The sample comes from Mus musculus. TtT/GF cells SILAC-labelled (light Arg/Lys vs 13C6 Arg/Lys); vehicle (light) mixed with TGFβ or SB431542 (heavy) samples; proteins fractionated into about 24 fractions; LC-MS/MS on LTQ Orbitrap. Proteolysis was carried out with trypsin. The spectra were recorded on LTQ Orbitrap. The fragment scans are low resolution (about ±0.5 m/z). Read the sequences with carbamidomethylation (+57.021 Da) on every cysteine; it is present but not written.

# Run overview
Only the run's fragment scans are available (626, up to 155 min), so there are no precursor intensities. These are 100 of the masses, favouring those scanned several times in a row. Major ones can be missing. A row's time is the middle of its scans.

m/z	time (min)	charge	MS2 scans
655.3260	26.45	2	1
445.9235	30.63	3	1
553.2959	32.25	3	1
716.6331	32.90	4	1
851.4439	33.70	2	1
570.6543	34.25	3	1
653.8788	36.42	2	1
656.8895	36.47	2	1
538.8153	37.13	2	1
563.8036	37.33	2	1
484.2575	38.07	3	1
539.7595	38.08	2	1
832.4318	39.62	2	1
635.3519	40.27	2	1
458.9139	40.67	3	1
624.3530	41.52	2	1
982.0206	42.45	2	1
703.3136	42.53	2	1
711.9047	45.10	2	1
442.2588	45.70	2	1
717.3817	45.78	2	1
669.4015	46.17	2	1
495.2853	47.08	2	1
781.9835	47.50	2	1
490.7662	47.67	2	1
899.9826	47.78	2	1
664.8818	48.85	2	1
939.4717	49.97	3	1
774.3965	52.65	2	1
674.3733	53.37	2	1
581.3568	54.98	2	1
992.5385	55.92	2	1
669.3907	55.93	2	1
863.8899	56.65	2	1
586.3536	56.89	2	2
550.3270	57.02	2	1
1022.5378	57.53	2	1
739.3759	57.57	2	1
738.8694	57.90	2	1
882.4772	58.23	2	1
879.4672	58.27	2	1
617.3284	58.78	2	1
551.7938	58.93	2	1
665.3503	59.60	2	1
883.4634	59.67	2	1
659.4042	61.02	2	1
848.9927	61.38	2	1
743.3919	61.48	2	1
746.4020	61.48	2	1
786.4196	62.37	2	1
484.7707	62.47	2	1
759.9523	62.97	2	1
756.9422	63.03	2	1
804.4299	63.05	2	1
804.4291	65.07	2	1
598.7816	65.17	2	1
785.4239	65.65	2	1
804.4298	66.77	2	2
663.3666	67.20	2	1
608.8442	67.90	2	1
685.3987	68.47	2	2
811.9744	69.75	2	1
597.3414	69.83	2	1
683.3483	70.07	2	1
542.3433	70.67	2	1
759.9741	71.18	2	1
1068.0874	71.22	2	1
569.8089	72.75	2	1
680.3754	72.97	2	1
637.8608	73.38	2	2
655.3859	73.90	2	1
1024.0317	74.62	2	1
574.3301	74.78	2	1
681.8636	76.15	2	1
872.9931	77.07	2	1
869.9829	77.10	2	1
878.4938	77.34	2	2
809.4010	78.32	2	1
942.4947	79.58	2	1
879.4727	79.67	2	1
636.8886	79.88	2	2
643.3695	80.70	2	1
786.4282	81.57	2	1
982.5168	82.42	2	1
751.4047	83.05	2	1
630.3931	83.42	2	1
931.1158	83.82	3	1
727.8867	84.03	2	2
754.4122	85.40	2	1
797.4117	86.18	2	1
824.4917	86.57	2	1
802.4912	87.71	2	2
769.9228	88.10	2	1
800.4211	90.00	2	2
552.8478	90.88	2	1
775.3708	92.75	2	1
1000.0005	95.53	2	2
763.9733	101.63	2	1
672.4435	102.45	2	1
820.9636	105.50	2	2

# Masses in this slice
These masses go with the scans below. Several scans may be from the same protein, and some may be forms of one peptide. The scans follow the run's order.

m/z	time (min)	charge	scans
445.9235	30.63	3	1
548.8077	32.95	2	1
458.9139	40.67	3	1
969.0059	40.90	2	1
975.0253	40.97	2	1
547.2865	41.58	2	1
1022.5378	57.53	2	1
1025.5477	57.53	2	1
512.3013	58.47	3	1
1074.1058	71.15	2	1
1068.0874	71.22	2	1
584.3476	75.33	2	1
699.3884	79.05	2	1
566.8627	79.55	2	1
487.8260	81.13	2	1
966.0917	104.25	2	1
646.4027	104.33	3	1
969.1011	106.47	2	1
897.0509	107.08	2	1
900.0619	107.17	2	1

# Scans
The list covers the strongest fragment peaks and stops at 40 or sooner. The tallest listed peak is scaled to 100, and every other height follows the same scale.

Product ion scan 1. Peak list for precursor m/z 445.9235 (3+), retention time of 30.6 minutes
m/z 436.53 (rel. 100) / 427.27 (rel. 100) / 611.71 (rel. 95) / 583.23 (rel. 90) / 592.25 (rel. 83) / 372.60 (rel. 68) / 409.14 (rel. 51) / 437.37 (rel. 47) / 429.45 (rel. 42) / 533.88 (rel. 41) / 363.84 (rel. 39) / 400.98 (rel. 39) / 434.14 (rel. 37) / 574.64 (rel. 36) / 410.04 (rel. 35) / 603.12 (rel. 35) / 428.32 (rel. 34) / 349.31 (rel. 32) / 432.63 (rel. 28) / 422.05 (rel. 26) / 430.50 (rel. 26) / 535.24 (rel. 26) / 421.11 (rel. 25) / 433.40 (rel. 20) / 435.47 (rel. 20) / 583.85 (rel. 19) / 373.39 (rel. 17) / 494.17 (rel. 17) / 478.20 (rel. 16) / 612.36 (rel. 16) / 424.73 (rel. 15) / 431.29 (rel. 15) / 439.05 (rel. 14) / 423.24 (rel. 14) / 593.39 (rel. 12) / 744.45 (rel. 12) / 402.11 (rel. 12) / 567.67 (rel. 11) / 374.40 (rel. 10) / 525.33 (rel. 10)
Assigned peaks: 349.31 y3 | 372.60 b7++ | 478.20 y4 | 494.17 b10++ | 533.88 y10++ | 535.24 y5 | 583.23 y11++ | 592.25 y6 | 593.39 y6 iso1 | 611.71 y12++ | 744.45 b7
Peptide call: LGVR[Label:13C(6)]PSQGGEAPR[Label:13C(6)] (high)
Source protein: Fibronectin (Fn1, P11276)

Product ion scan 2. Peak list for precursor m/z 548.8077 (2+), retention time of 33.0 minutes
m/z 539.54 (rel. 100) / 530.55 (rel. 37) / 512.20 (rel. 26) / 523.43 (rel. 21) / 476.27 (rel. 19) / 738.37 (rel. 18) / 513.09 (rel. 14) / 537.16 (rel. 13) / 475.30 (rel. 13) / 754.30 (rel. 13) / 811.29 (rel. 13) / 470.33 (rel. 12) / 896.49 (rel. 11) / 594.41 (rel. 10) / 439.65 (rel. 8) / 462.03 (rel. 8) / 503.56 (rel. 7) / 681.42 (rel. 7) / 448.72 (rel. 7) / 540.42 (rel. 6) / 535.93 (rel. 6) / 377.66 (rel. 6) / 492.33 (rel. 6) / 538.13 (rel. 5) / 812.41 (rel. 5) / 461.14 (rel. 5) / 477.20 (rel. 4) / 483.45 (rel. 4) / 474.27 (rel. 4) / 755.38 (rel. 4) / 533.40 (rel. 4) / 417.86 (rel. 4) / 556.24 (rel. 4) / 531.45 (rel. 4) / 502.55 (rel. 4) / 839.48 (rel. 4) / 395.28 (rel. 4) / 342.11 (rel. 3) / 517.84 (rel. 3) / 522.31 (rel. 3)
Assigned peaks: 395.28 y3 | 475.30 a6 | 492.33 y11++ | 523.43 y5 | 539.54 parent-H2O++ | 556.24 b7-H2O | 594.41 y6 | 681.42 y7 | 738.37 y8 | 839.48 y9 | 896.49 y10
Peptide call: LSGTGSAGATIR[Label:13C(6)] (high)
Source protein: Phosphoglucomutase-1 (Pgm1, Q9D0F9)

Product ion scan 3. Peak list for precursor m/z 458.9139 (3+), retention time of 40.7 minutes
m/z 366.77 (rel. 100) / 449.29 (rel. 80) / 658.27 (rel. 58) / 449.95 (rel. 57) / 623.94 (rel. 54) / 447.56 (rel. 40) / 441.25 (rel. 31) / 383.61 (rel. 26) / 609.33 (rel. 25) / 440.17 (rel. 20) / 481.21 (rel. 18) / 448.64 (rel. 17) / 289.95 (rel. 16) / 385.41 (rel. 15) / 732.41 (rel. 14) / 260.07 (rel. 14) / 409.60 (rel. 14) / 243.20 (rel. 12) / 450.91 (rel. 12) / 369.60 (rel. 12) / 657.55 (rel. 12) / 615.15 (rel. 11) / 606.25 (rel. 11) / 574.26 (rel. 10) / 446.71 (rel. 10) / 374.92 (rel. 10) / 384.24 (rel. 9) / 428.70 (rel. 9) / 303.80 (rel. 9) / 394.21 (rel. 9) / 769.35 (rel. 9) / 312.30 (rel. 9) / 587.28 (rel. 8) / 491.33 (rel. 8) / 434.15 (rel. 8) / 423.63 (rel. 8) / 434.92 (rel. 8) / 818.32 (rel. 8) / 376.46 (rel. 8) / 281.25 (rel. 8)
Assigned peaks: 281.25 y3 | 303.80 b6++ | 383.61 b7++ | 385.41 y7++ | 394.21 y4 | 440.17 y12+++ | 447.56 b8++ | 481.21 y5 | 491.33 b9++ | 574.26 y10++ or b11-H2O++ | 606.25 b6 | 609.33 y6 | 623.94 y11++ | 769.35 y7
Peptide call: GAVHQLCQSLAGK[Label:13C(6)] (high)
Source protein: Dihydropteridine reductase (Qdpr, Q8BVI4)

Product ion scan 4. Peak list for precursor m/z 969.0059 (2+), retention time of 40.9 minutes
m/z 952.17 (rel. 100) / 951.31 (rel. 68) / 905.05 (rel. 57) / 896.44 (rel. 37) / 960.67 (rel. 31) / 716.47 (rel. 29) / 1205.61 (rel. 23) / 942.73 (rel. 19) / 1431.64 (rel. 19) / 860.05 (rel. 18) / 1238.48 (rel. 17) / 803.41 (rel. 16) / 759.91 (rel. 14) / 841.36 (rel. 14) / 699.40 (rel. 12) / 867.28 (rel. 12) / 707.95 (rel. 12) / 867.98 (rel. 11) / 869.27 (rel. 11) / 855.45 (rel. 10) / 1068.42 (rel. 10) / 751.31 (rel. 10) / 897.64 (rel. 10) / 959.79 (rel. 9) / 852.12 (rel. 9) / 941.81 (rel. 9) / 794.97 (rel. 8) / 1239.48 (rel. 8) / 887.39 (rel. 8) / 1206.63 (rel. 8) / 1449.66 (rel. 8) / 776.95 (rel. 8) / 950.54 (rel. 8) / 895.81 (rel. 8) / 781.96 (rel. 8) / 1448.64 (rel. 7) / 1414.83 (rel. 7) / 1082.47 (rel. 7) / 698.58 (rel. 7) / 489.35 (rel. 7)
Assigned peaks: 489.35 y5 | 699.40 y7 | 716.47 y13++ | 759.91 y14++ | 781.96 b14++ | 803.41 y15++ | 841.36 a8 | 855.45 y8 | 860.05 y16++ | 869.27 b8 | 896.44 b17++ | 959.79 parent-H2O++ | 1068.42 y10 | 1082.47 b10 | 1205.61 y11 | 1206.63 y11 iso1 | 1238.48 b11 | 1239.48 b11 iso1 | 1414.83 y13-NH3 | 1431.64 y13 | 1448.64 b13 | 1449.66 b13 iso1
Peptide call: AFLSSPEHVNRPINGNGK (high)
Source protein: Glutathione S-transferase P 1 (Gstp1, P19157) (or a close relative)

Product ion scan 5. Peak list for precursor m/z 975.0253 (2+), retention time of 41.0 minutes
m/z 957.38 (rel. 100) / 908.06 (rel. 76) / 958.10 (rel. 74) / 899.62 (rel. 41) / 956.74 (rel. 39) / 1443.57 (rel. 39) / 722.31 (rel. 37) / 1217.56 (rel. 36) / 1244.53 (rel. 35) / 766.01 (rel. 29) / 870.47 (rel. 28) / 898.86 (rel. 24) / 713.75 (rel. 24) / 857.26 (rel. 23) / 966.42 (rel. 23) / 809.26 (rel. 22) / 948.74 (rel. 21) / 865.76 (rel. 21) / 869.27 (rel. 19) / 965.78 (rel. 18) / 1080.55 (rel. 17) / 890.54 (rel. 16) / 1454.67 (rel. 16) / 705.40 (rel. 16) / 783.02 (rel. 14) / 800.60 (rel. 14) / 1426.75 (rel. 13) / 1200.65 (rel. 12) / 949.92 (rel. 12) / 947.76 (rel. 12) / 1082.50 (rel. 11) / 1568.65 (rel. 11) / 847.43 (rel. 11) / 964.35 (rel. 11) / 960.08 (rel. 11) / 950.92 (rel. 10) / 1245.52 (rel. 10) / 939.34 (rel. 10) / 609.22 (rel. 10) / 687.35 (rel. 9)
Compared with scan 4, the neutral mass is about 12.04 Da heavier. Recurring here: scan 4's b8 and b10. Shifted by that mass, divided by the ion's charge: scan 4's y10 to 1080.55, y11 to 1217.56, y13 to 1443.57, y13++ to 722.31, y14++ to 766.01.
Assigned peaks: 609.22 y11++ | 687.35 y7-H2O | 705.40 y7 | 722.31 y13++ | 766.01 y14++ | 809.26 y15++ | 869.27 b8 | 870.47 b16++ | 898.86 b17++ | 939.34 y17++ | 964.35 y9-NH3 | 965.78 parent-H2O++ | 1080.55 y10 | 1082.50 b10 | 1200.65 y11-NH3 | 1217.56 y11 | 1244.53 b11 | 1245.52 b11 iso1 | 1426.75 y13-NH3 or a13 | 1443.57 y13 | 1454.67 b13 | 1568.65 b14
Peptide call: AFLSSPEHVNR[Label:13C(6)]PINGNGK[Label:13C(6)] (high)
Source protein: Glutathione S-transferase P 1 (Gstp1, P19157) (or a close relative)

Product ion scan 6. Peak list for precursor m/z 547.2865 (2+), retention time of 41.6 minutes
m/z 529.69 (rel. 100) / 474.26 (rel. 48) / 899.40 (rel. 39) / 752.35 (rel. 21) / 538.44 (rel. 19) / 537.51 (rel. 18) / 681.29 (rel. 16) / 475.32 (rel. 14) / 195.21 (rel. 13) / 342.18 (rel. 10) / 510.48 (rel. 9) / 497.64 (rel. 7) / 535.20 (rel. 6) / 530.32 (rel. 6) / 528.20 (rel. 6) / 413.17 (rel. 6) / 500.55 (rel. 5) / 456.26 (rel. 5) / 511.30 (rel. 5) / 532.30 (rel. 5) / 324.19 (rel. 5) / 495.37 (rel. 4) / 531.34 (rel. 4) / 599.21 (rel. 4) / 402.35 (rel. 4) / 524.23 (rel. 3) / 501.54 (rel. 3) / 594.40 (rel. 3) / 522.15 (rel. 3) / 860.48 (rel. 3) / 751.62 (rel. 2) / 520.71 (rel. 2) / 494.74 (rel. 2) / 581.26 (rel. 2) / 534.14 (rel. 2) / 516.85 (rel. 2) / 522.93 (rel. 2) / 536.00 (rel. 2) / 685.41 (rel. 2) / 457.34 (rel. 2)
Assigned peaks: 195.21 b2 | 324.19 b3-H2O | 342.18 b3 | 413.17 b4 | 495.37 y3 | 538.44 parent-H2O++ | 581.26 b6-H2O | 594.40 y4 | 599.21 b6 | 681.29 y5 | 752.35 y6 | 899.40 y7
Peptide call: GHFASVWQR[Label:13C(6)] (high)
Source protein: Aspartyl/asparaginyl beta-hydroxylase (Asph, Q8BSY0)

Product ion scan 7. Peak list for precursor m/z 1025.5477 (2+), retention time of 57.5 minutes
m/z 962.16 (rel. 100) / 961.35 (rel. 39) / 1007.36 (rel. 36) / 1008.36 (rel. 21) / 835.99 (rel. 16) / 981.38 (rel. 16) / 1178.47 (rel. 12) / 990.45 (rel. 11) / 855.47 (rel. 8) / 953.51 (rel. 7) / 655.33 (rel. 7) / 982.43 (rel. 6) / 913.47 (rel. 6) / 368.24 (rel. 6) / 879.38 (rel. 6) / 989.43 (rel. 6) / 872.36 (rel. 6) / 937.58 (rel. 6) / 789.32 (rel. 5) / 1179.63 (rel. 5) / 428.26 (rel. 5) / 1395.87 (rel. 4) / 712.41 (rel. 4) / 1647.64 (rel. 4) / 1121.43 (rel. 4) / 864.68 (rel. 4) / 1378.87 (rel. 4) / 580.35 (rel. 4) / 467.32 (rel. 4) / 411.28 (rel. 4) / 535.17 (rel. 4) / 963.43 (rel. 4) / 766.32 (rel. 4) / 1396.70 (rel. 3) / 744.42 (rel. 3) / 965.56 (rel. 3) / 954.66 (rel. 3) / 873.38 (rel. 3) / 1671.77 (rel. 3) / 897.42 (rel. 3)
Assigned peaks: 655.33 y7 | 712.41 y8 | 744.42 b9 | 766.32 y9-NH3 | 835.99 y19++ | 855.47 b10-NH3 | 864.68 y20++ | 872.36 b10 | 873.38 b10 iso1 | 937.58 y11 | 961.35 y22++ | 981.38 y23-H2O++ or y23-NH3++ | 990.45 y23++ | 1007.36 y12-NH3 | 1008.36 y12-NH3 iso1 | 1121.43 y13 | 1178.47 y14 | 1179.63 y14 iso1 | 1395.87 b17 | 1396.70 b17 iso1
Peptide call: AGPPGPPGLQGPSGPAGPPGPPGK[Label:13C(6)] (fairly high)
Source protein: EMILIN-1 (Emilin1, Q99K41)

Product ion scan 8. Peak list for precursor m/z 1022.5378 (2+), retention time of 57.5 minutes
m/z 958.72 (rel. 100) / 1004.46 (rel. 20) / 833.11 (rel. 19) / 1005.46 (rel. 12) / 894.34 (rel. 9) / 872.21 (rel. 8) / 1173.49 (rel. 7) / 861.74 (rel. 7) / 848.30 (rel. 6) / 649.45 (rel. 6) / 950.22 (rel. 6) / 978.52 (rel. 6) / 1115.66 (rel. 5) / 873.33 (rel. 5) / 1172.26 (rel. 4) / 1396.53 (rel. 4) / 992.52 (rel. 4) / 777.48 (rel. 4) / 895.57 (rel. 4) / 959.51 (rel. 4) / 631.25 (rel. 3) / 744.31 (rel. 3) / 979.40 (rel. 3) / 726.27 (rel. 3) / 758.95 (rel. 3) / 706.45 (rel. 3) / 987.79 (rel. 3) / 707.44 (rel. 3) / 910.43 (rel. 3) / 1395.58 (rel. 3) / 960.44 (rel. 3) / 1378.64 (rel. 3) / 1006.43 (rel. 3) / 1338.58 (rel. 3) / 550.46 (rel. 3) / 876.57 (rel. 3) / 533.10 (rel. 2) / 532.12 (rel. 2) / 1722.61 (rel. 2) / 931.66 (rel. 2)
Against scan 7, this peptide measures about 6.02 Da lighter. The peaks in common include that scan's b9 and b10. Shifted by that mass, divided by the ion's charge: scan 7's y7 to 649.45, y8 to 706.45, y11 to 931.66, y13 to 1115.66, y19++ to 833.11.
Assigned peaks: 649.45 y7 | 706.45 y8 | 726.27 b9-H2O | 744.31 b9 | 777.48 y9 | 833.11 y19++ | 872.21 b10 | 873.33 b10 iso1 | 931.66 y11 | 958.72 y22++ | 1115.66 y13 | 1338.58 b16 | 1378.64 b17-NH3 | 1396.53 y16-NH3
Peptide call: AGPPGPPGLQGPSGPAGPPGPPGK (high)
Source protein: EMILIN-1 (Emilin1, Q99K41)

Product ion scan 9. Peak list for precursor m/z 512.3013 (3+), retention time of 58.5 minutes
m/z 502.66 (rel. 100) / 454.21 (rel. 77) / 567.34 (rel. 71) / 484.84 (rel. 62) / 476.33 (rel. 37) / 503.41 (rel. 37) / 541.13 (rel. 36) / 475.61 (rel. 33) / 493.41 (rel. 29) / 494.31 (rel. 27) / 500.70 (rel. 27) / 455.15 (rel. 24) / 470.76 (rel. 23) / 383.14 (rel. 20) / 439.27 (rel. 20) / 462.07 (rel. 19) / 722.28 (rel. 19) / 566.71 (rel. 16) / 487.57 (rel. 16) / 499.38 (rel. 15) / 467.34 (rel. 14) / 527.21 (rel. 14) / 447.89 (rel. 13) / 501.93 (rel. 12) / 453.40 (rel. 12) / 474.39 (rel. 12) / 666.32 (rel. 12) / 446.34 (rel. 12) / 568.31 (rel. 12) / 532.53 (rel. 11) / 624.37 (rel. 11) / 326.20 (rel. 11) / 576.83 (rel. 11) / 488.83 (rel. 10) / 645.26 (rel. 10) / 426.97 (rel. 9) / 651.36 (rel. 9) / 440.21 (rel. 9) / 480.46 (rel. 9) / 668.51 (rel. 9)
Assigned peaks: 383.14 y3 | 454.21 y4 | 455.15 y4 iso1 | 484.84 b8++ | 541.13 b9++ | 567.34 y5 | 568.31 y5 iso1 | 576.83 b10++ | 651.36 b5-NH3 | 666.32 y6 | 668.51 b5
Peptide call: K[Label:13C(6)]R[Label:13C(6)]EELSNVLAAMR[Label:13C(6)] (medium)
Source protein: Large ribosomal subunit protein eL36 (Rpl36, P47964), if the peptide is right

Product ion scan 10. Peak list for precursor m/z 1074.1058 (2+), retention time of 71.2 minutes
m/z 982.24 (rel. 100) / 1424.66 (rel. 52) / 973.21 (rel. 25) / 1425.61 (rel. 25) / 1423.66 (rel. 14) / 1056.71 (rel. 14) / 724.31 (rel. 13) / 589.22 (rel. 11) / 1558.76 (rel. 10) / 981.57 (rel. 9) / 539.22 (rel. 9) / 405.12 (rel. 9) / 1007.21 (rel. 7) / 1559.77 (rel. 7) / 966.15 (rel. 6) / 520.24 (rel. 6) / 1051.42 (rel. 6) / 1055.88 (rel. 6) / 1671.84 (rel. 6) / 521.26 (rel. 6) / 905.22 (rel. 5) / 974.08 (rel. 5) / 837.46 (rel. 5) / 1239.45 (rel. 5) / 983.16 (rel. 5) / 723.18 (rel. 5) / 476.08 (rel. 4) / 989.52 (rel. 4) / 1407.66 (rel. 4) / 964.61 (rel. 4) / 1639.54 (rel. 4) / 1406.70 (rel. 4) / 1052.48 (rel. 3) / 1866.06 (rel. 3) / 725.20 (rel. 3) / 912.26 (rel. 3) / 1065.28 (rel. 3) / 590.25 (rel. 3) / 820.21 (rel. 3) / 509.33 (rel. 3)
Assigned peaks: 476.08 b5 | 509.33 y5 | 589.22 b6 | 590.25 b6 iso1 | 724.31 y7 | 725.20 y7 iso1 | 837.46 y8 | 973.21 y18-H2O++ | 982.24 y18++ | 1051.42 y10 | 1052.48 y10 iso1 | 1407.66 y13-NH3 | 1423.66 b13 | 1424.66 y13 | 1425.61 y13 iso1 | 1558.76 y14 | 1559.77 y14 iso1 | 1671.84 y15 | 1866.06 y17
Peptide call: ALPGHLK[Label:13C(6)]PFETLLSQNQGGK[Label:13C(6)] (high)
Source protein: Glutathione S-transferase P 1 (Gstp1, P19157) (or a close relative)

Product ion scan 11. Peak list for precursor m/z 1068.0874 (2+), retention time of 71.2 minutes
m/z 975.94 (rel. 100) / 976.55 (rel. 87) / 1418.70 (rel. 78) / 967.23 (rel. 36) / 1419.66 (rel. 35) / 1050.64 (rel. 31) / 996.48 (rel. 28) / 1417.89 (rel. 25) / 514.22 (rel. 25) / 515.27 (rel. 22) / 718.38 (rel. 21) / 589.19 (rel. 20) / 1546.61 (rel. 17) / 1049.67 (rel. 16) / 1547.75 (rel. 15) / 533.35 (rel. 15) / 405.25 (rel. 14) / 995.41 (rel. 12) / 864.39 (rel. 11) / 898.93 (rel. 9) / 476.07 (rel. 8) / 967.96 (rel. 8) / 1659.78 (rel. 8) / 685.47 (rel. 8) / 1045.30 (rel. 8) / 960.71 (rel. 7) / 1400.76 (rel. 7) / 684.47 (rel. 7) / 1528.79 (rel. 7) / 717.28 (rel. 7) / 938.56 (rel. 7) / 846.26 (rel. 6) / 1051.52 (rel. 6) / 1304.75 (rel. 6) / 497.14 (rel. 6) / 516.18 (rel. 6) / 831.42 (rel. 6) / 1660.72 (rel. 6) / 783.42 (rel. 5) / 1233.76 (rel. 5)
Compared with scan 10, this peptide measures about 12.04 Da lighter. The peaks in common include scan 10's b5 and b6. Moved by the same mass, divided by the ion's charge: that scan's y14 to 1546.61, y15 to 1659.78, y18++ to 975.94.
Assigned peaks: 476.07 b5 | 514.22 y10-H2O++ | 589.19 b6 | 717.28 b7 | 718.38 y7 | 831.42 y8 | 898.93 y16++ | 967.23 y18-H2O++ | 975.94 y18++ | 995.41 b19++ | 1045.30 y10 | 1304.75 b12 | 1417.89 b13 | 1418.70 y13 | 1419.66 y13 iso1 | 1528.79 y14-H2O | 1546.61 y14 | 1547.75 y14 iso1 | 1659.78 y15 | 1660.72 y15 iso1
Peptide call: ALPGHLKPFETLLSQNQGGK (fairly high)
Source protein: Glutathione S-transferase P 1 (Gstp1, P19157) (or a close relative)

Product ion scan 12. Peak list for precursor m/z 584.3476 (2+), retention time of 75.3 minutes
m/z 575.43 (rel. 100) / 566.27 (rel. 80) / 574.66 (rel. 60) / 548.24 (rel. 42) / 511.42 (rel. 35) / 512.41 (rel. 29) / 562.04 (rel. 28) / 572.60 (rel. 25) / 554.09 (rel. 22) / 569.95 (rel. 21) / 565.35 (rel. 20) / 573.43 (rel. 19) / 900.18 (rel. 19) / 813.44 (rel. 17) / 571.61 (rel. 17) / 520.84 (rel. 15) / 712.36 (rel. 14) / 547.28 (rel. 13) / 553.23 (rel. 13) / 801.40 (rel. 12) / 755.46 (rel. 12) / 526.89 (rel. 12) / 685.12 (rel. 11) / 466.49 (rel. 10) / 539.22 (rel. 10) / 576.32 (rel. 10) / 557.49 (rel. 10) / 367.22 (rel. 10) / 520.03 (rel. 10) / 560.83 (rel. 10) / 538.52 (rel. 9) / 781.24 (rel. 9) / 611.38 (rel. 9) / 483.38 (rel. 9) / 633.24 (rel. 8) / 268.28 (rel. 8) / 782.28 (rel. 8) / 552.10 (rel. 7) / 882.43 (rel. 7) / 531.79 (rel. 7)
Assigned peaks: 268.28 y2 | 367.22 y3 | 511.42 y9-H2O++ | 539.22 b6-H2O | 575.43 parent-H2O++ | 611.38 y5 | 712.36 y6 | 801.40 b8 | 813.44 y7 | 882.43 b9-H2O
Peptide call: GAILTTMLVSR[Label:13C(6)] (high)
Source protein: Calcium/calmodulin-dependent protein kinase type II subunit gamma (Camk2g, Q923T9)

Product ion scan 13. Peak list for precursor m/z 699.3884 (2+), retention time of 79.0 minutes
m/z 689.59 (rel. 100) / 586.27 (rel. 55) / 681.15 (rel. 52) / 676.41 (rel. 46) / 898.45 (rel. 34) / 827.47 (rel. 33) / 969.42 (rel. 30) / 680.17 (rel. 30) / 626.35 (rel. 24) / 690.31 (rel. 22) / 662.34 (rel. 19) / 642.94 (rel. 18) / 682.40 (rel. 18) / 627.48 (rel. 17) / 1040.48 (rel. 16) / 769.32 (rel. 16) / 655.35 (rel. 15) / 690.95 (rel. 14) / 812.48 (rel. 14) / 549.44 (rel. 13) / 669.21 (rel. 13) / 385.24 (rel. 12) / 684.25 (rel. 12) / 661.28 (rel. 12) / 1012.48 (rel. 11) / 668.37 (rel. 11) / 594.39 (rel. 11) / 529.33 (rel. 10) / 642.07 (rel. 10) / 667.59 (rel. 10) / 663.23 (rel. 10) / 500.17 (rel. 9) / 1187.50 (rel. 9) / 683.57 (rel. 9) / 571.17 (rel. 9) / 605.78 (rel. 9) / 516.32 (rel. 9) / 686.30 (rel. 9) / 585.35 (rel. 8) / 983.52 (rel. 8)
Assigned peaks: 500.17 b5 | 529.33 y4 | 571.17 b6 | 586.27 y5 | 594.39 y11++ | 642.94 y12++ | 690.31 parent-H2O++ | 812.48 b8 | 827.47 y7 | 898.45 y8 | 969.42 y9 | 983.52 b10 | 1040.48 y10 | 1187.50 y11
Peptide call: LPFAAAQIGNSFR[Label:13C(6)] (high)
Source protein: Glycine--tRNA ligase (Gars1, Q9CZD3)

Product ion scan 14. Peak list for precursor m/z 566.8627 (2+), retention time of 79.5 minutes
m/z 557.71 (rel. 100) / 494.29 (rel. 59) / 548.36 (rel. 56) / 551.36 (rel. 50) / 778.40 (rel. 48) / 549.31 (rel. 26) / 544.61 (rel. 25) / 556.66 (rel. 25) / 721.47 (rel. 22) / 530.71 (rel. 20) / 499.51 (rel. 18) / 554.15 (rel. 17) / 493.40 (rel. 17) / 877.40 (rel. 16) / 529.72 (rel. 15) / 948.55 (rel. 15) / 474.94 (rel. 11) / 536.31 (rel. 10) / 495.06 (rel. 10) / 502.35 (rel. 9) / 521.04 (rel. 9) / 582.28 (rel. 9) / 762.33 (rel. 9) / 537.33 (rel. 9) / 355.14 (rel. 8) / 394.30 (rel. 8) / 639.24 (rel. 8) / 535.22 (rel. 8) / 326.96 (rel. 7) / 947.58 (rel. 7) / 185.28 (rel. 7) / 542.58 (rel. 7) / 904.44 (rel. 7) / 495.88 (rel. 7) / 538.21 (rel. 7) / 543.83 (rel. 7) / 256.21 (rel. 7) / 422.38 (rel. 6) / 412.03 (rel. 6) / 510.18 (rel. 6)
Assigned peaks: 256.21 b3 | 355.14 b4 | 394.30 b5-H2O | 474.94 y10++ | 494.29 y4 | 551.36 y5 | 557.71 parent-H2O++ | 582.28 b7 | 639.24 b8 | 721.47 y7 | 778.40 y8 | 877.40 y9 | 948.55 y10
Peptide call: ALAVGGLGSIIR[Label:13C(6)] (high)
Source protein: Actin-related protein 2/3 complex subunit 5-like protein (Arpc5l, Q9D898)

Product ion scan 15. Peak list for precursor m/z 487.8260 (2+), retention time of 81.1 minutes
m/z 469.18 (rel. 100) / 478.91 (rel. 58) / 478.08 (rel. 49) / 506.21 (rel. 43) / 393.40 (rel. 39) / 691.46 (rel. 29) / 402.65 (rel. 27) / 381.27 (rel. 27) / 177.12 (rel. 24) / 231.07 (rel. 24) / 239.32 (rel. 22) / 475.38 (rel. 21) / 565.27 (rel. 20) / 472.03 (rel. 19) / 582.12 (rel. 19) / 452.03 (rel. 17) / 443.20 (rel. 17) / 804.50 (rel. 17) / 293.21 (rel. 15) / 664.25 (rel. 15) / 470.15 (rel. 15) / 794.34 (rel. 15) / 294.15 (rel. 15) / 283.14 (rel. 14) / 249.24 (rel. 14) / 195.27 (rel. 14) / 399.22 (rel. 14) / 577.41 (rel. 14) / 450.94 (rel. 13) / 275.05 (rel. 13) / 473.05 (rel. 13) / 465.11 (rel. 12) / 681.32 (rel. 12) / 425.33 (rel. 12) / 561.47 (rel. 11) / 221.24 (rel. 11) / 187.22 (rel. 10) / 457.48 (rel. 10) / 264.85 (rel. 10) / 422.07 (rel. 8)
Assigned peaks: 393.40 y3 | 402.65 y7++ | 469.18 b5 | 470.15 b5 iso1 | 478.91 parent-H2O++ | 506.21 y4 | 565.27 b6-NH3 | 577.41 y5 | 582.12 b6 | 664.25 b7-NH3 | 681.32 b7 | 691.46 y6 | 794.34 b8 | 804.50 y7
Peptide call: GLLNAIVIR[Label:13C(6)] (high)
Source protein: Ornithine aminotransferase, mitochondrial (Oat, P29758)

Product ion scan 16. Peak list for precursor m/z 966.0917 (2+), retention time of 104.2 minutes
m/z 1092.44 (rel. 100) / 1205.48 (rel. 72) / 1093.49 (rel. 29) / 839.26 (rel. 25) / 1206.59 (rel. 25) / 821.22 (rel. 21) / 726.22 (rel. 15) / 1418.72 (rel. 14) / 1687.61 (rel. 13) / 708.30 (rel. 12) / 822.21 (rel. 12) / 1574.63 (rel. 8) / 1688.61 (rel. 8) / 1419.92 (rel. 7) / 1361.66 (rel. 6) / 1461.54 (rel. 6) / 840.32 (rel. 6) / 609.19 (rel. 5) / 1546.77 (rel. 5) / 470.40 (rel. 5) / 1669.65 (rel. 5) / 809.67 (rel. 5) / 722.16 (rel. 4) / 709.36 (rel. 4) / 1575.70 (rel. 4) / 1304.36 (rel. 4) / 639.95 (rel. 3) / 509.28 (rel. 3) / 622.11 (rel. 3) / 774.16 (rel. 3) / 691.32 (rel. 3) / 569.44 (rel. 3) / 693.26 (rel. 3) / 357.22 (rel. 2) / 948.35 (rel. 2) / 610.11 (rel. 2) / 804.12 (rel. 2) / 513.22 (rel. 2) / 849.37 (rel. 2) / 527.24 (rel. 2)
Assigned peaks: 513.22 b5 | 609.19 b7-H2O | 622.11 y6-H2O | 708.30 b8-H2O | 726.22 b8 | 821.22 b9-H2O | 839.26 b9 | 840.32 b9 iso1 | 1092.44 y10 | 1093.49 y10 iso1 | 1205.48 y11 | 1206.59 y11 iso1 | 1361.66 y13 | 1418.72 y14 | 1461.54 b15 | 1574.63 b16 | 1575.70 b16 iso1 | 1669.65 b17-H2O | 1687.61 b17 | 1688.61 b17 iso1
Peptide call: VTIAQGGVLPNIQAVLLPK (high)
Source protein: Histone H2A type 1-B (H2ac4, C0HKE1) (or a close relative)

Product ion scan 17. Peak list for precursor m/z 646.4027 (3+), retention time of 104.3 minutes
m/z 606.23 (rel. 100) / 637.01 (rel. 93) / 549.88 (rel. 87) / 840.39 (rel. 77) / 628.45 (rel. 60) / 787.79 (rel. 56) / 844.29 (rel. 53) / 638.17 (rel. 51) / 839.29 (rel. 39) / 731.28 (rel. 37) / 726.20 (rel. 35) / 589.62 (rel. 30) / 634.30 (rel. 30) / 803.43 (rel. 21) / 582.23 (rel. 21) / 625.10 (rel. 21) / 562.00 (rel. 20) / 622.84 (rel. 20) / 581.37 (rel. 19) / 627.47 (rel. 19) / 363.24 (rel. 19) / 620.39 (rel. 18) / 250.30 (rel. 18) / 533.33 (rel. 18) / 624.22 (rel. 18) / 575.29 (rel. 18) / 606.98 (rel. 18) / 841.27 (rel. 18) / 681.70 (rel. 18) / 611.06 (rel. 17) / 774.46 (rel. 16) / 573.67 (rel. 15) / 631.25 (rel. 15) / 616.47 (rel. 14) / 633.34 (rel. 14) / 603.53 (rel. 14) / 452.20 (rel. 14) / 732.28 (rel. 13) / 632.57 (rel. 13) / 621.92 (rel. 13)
Assigned peaks: 250.30 y2 | 363.24 y3 | 549.88 y10++ | 575.29 y5 | 582.23 b12++ | 606.23 y11++ | 627.47 b7 | 628.45 y6-H2O | 726.20 b8 | 731.28 b15++ | 774.46 y7 | 787.79 b16++ | 839.29 b9 | 844.29 b17++
Peptide call: VTIAQGGVLPNIQAVLLPK[Label:13C(6)] (fairly high)
Source protein: Histone H2A type 1-B (H2ac4, C0HKE1) (or a close relative)

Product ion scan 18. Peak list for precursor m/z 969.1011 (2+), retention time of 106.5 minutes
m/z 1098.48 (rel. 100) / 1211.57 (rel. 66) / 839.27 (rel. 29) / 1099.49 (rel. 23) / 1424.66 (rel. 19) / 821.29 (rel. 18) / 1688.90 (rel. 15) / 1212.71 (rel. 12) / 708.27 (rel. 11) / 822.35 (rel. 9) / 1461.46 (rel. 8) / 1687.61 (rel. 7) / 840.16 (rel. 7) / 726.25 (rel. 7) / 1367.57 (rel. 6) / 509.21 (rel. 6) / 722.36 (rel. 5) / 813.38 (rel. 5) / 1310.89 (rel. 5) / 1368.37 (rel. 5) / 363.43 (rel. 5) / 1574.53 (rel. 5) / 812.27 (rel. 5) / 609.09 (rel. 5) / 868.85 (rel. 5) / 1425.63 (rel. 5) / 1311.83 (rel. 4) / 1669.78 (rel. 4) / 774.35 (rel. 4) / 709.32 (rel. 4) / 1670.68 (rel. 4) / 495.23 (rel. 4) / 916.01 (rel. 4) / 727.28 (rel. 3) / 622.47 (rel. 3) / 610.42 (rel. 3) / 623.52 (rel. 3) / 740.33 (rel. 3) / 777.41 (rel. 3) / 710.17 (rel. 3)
Same neutral mass as scan 17, in a different charge state, but 2 min later. Recurring here: that scan's b8, b9 and y7.
Assigned peaks: 495.23 b5-H2O | 609.09 b7-H2O | 708.27 b8-H2O | 726.25 b8 | 727.28 b8 iso1 | 774.35 y7 | 812.27 y16++ | 821.29 b9-H2O | 839.27 b9 | 840.16 b9 iso1 | 868.85 y17++ | 1098.48 y10 | 1099.49 y10 iso1 | 1211.57 y11 | 1212.71 y11 iso1 | 1367.57 y13 | 1368.37 y13 iso1 | 1424.66 y14 | 1425.63 y14 iso1 | 1461.46 b15 | 1574.53 b16 | 1669.78 b17-H2O | 1687.61 b17
Peptide call: VTIAQGGVLPNIQAVLLPK[Label:13C(6)] (high)
Source protein: Histone H2A type 1-B (H2ac4, C0HKE1) (or a close relative)

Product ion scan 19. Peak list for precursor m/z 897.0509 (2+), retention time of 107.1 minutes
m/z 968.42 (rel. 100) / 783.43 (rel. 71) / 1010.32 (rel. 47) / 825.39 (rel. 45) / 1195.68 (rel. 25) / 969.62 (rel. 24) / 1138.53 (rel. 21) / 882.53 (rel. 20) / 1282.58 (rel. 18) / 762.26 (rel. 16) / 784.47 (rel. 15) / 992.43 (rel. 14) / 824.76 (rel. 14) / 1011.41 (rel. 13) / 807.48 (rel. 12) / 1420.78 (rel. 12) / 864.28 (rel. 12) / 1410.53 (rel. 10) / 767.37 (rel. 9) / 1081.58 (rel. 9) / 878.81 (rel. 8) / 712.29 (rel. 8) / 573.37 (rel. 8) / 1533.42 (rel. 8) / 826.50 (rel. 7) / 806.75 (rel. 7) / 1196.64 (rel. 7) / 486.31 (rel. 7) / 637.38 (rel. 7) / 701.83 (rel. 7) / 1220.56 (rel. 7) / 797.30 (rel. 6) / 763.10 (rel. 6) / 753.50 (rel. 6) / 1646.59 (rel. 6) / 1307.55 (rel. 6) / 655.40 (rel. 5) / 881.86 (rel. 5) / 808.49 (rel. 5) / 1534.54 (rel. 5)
Assigned peaks: 486.31 y4 | 573.37 y5 | 637.38 b8-H2O | 655.40 b8 | 712.29 b9 | 753.50 y16-H2O++ | 762.26 y16++ | 783.43 y7 | 784.47 y7 iso1 | 797.30 a10 | 807.48 b10-H2O | 808.49 b10-H2O iso1 | 825.39 b10 | 826.50 b10 iso1 | 864.28 b11-H2O | 882.53 b11 | 968.42 y9 | 992.43 b12-H2O | 1010.32 b12 | 1011.41 b12 iso1 | 1081.58 y10 | 1138.53 y11 | 1195.68 y12 | 1196.64 y12 iso1 | 1220.56 b14 | 1282.58 y13 | 1307.55 b15 | 1410.53 y15 | 1420.78 b16
Peptide call: VAVLGASGGIGQPLSLLLK (high)
Source protein: Malate dehydrogenase, mitochondrial (Mdh2, P08249)

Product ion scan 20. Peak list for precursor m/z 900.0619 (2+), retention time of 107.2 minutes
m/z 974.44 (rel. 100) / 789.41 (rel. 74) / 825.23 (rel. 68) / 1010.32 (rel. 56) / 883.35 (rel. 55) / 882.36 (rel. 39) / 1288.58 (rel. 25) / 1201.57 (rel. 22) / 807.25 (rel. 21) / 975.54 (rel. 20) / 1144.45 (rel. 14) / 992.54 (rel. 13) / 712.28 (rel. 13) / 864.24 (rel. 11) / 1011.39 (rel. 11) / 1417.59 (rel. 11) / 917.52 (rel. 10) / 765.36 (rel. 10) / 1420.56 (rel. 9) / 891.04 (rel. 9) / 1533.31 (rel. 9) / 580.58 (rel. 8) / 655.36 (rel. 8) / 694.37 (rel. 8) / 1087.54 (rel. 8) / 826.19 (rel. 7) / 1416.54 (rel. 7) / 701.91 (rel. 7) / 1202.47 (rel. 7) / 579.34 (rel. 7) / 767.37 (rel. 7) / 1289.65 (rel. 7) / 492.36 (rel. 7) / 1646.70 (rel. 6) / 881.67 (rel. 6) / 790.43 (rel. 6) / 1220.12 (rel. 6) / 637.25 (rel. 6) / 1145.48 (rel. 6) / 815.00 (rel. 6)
Relative to scan 19, this peptide measures about 6.02 Da heavier. Shared peaks include scan 19's b8, b9, b10, b11, b12 and b16. Shifted by that mass: scan 19's y4 to 492.36, y5 to 579.34, y7 to 789.41, y9 to 974.44, y10 to 1087.54.
Assigned peaks: 492.36 y4 | 579.34 y5 | 637.25 b8-H2O | 655.36 b8 | 694.37 b9-H2O | 712.28 b9 | 765.36 y16++ | 789.41 y7 | 790.43 y7 iso1 | 807.25 b10-H2O | 815.00 y17++ | 825.23 b10 | 826.19 b10 iso1 | 864.24 b11-H2O | 882.36 b11 | 891.04 parent-H2O++ | 917.52 y8 | 974.44 y9 | 975.54 y9 iso1 | 992.54 b12-H2O | 1010.32 b12 | 1011.39 b12 iso1 | 1087.54 y10 | 1144.45 y11 | 1145.48 y11 iso1 | 1201.57 y12 | 1288.58 y13 | 1416.54 y15 | 1420.56 b16 | 1646.70 b18
Peptide call: VAVLGASGGIGQPLSLLLK[Label:13C(6)] (high)
Source protein: Malate dehydrogenase, mitochondrial (Mdh2, P08249)

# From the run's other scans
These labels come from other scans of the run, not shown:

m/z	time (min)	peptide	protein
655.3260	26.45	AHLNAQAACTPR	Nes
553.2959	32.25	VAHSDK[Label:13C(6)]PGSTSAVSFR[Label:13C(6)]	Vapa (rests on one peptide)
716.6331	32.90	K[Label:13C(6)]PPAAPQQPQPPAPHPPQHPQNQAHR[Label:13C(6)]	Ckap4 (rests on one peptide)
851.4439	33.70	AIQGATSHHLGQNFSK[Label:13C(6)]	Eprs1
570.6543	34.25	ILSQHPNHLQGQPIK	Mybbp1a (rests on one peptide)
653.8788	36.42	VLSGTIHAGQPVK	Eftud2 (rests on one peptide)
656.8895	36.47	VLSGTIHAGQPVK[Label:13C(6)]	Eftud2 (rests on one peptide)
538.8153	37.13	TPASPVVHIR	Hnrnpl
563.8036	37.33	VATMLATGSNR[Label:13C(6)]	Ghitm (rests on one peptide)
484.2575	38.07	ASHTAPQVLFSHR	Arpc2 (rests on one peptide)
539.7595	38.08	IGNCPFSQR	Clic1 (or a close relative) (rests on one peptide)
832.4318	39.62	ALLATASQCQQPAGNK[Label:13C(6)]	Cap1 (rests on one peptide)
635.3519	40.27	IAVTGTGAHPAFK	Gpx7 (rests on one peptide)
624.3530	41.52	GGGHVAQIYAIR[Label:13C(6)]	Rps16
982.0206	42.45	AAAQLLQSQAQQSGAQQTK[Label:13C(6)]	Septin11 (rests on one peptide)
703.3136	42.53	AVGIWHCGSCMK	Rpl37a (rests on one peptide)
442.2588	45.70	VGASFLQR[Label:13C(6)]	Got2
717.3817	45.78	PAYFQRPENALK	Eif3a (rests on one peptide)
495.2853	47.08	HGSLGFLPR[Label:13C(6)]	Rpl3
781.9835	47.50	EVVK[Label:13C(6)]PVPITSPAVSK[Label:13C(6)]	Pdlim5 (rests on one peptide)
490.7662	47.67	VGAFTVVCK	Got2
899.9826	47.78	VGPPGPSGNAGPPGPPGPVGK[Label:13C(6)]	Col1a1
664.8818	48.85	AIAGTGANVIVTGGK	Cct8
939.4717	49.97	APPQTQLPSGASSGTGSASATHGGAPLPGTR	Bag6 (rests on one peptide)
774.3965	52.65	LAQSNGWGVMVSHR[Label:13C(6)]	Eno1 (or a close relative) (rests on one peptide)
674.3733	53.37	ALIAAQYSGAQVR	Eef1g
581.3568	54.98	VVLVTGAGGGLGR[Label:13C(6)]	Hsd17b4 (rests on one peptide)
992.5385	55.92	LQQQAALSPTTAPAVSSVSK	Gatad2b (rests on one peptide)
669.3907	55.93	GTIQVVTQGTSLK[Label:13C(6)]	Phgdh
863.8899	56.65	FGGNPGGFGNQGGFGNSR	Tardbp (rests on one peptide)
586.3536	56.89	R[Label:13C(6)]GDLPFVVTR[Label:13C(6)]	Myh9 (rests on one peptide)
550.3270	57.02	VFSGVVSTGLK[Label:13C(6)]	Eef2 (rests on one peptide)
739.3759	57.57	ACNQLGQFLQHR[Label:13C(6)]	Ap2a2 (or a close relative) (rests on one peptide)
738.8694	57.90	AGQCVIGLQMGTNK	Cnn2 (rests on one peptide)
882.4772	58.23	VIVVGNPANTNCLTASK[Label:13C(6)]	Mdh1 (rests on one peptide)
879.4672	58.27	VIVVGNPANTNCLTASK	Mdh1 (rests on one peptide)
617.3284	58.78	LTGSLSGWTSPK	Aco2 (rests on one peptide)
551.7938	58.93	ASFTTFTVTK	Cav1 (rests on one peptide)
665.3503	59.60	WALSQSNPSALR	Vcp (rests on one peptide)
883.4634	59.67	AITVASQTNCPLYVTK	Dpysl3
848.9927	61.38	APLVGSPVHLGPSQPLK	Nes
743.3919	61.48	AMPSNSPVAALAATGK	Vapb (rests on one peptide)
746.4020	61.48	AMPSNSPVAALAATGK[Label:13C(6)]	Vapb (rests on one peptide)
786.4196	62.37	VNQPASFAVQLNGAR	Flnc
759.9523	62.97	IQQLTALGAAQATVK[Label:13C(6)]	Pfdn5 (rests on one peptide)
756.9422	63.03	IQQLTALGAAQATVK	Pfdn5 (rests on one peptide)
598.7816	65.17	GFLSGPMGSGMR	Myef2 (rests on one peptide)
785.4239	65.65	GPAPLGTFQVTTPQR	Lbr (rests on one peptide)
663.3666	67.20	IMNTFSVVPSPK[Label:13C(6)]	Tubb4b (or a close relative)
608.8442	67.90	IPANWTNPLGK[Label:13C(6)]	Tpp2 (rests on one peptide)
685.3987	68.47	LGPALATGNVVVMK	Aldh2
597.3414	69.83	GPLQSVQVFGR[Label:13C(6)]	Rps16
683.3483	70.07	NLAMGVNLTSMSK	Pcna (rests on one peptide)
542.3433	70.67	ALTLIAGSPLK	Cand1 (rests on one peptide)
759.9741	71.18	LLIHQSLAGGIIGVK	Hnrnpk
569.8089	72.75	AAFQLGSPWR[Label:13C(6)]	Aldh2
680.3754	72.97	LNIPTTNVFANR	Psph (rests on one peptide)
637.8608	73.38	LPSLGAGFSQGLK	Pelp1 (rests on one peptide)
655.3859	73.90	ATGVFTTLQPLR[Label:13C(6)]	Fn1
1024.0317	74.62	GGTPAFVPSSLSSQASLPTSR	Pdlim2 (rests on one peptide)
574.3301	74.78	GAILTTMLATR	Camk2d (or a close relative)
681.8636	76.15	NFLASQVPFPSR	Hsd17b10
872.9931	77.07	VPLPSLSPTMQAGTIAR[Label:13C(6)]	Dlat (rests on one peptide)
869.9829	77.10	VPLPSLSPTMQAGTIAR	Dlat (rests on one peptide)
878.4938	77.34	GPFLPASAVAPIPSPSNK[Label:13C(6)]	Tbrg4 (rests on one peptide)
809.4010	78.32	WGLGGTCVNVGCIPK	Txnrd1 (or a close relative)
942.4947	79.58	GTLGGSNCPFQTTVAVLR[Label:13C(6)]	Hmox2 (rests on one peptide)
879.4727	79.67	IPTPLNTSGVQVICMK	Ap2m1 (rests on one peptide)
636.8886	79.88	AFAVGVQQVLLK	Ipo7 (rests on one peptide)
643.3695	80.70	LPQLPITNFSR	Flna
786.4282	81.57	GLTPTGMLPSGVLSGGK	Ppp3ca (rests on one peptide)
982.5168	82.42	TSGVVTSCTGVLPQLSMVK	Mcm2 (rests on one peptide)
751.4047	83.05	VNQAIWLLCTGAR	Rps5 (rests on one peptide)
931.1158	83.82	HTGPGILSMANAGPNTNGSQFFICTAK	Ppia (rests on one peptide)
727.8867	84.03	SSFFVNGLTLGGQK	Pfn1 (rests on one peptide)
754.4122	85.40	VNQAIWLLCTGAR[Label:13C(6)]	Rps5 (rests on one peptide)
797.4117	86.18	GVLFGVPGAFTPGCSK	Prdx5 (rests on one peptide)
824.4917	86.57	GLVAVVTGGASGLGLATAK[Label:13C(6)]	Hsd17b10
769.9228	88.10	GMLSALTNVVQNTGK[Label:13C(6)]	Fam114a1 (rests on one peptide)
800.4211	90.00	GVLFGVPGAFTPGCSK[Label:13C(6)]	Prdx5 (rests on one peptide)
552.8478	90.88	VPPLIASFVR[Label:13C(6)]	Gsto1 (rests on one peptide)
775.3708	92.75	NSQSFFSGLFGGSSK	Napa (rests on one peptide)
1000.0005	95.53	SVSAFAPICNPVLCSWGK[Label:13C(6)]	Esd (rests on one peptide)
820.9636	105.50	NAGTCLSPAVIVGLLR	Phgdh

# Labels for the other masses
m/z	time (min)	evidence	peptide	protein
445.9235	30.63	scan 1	LGVR[Label:13C(6)]PSQGGEAPR[Label:13C(6)]	Fn1
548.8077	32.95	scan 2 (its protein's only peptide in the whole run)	LSGTGSAGATIR[Label:13C(6)]	Pgm1 (rests on one peptide)
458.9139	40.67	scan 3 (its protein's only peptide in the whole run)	GAVHQLCQSLAGK[Label:13C(6)]	Qdpr (rests on one peptide)
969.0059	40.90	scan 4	AFLSSPEHVNRPINGNGK	Gstp1 (or a close relative)
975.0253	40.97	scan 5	AFLSSPEHVNR[Label:13C(6)]PINGNGK[Label:13C(6)]	Gstp1 (or a close relative)
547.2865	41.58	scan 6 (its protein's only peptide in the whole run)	GHFASVWQR[Label:13C(6)]	Asph (rests on one peptide)
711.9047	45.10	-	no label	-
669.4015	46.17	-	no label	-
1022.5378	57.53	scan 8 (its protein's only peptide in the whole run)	AGPPGPPGLQGPSGPAGPPGPPGK	Emilin1 (rests on one peptide)
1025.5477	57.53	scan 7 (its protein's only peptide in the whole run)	AGPPGPPGLQGPSGPAGPPGPPGK[Label:13C(6)]	Emilin1 (rests on one peptide)
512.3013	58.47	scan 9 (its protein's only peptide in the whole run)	K[Label:13C(6)]R[Label:13C(6)]EELSNVLAAMR[Label:13C(6)] (uncertain)	Rpl36, if the peptide is right (rests on one peptide)
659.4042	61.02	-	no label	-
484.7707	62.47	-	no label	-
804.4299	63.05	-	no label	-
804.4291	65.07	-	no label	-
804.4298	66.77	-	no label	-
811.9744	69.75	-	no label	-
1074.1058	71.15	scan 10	ALPGHLK[Label:13C(6)]PFETLLSQNQGGK[Label:13C(6)]	Gstp1 (or a close relative)
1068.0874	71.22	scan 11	ALPGHLKPFETLLSQNQGGK	Gstp1 (or a close relative)
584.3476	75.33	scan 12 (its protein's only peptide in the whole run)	GAILTTMLVSR[Label:13C(6)]	Camk2g (rests on one peptide)
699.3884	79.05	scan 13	LPFAAAQIGNSFR[Label:13C(6)]	Gars1
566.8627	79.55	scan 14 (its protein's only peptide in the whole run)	ALAVGGLGSIIR[Label:13C(6)]	Arpc5l (rests on one peptide)
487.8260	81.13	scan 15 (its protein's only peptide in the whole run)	GLLNAIVIR[Label:13C(6)]	Oat (rests on one peptide)
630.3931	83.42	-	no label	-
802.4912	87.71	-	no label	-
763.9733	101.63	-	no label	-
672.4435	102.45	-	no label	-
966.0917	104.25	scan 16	VTIAQGGVLPNIQAVLLPK	H2ac4 (or a close relative)
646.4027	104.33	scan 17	VTIAQGGVLPNIQAVLLPK[Label:13C(6)]	H2ac4 (or a close relative)
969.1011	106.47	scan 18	VTIAQGGVLPNIQAVLLPK[Label:13C(6)]	H2ac4 (or a close relative)
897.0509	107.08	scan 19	VAVLGASGGIGQPLSLLLK	Mdh2
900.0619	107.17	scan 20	VAVLGASGGIGQPLSLLLK[Label:13C(6)]	Mdh2

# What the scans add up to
- Scans 4, 5, 10 and 11: 2 peptides of Glutathione S-transferase P 1 (Gstp1, P19157). These scans cover residues 122-141 and 192-209 of its 210 residues. Each could also come from a close relative.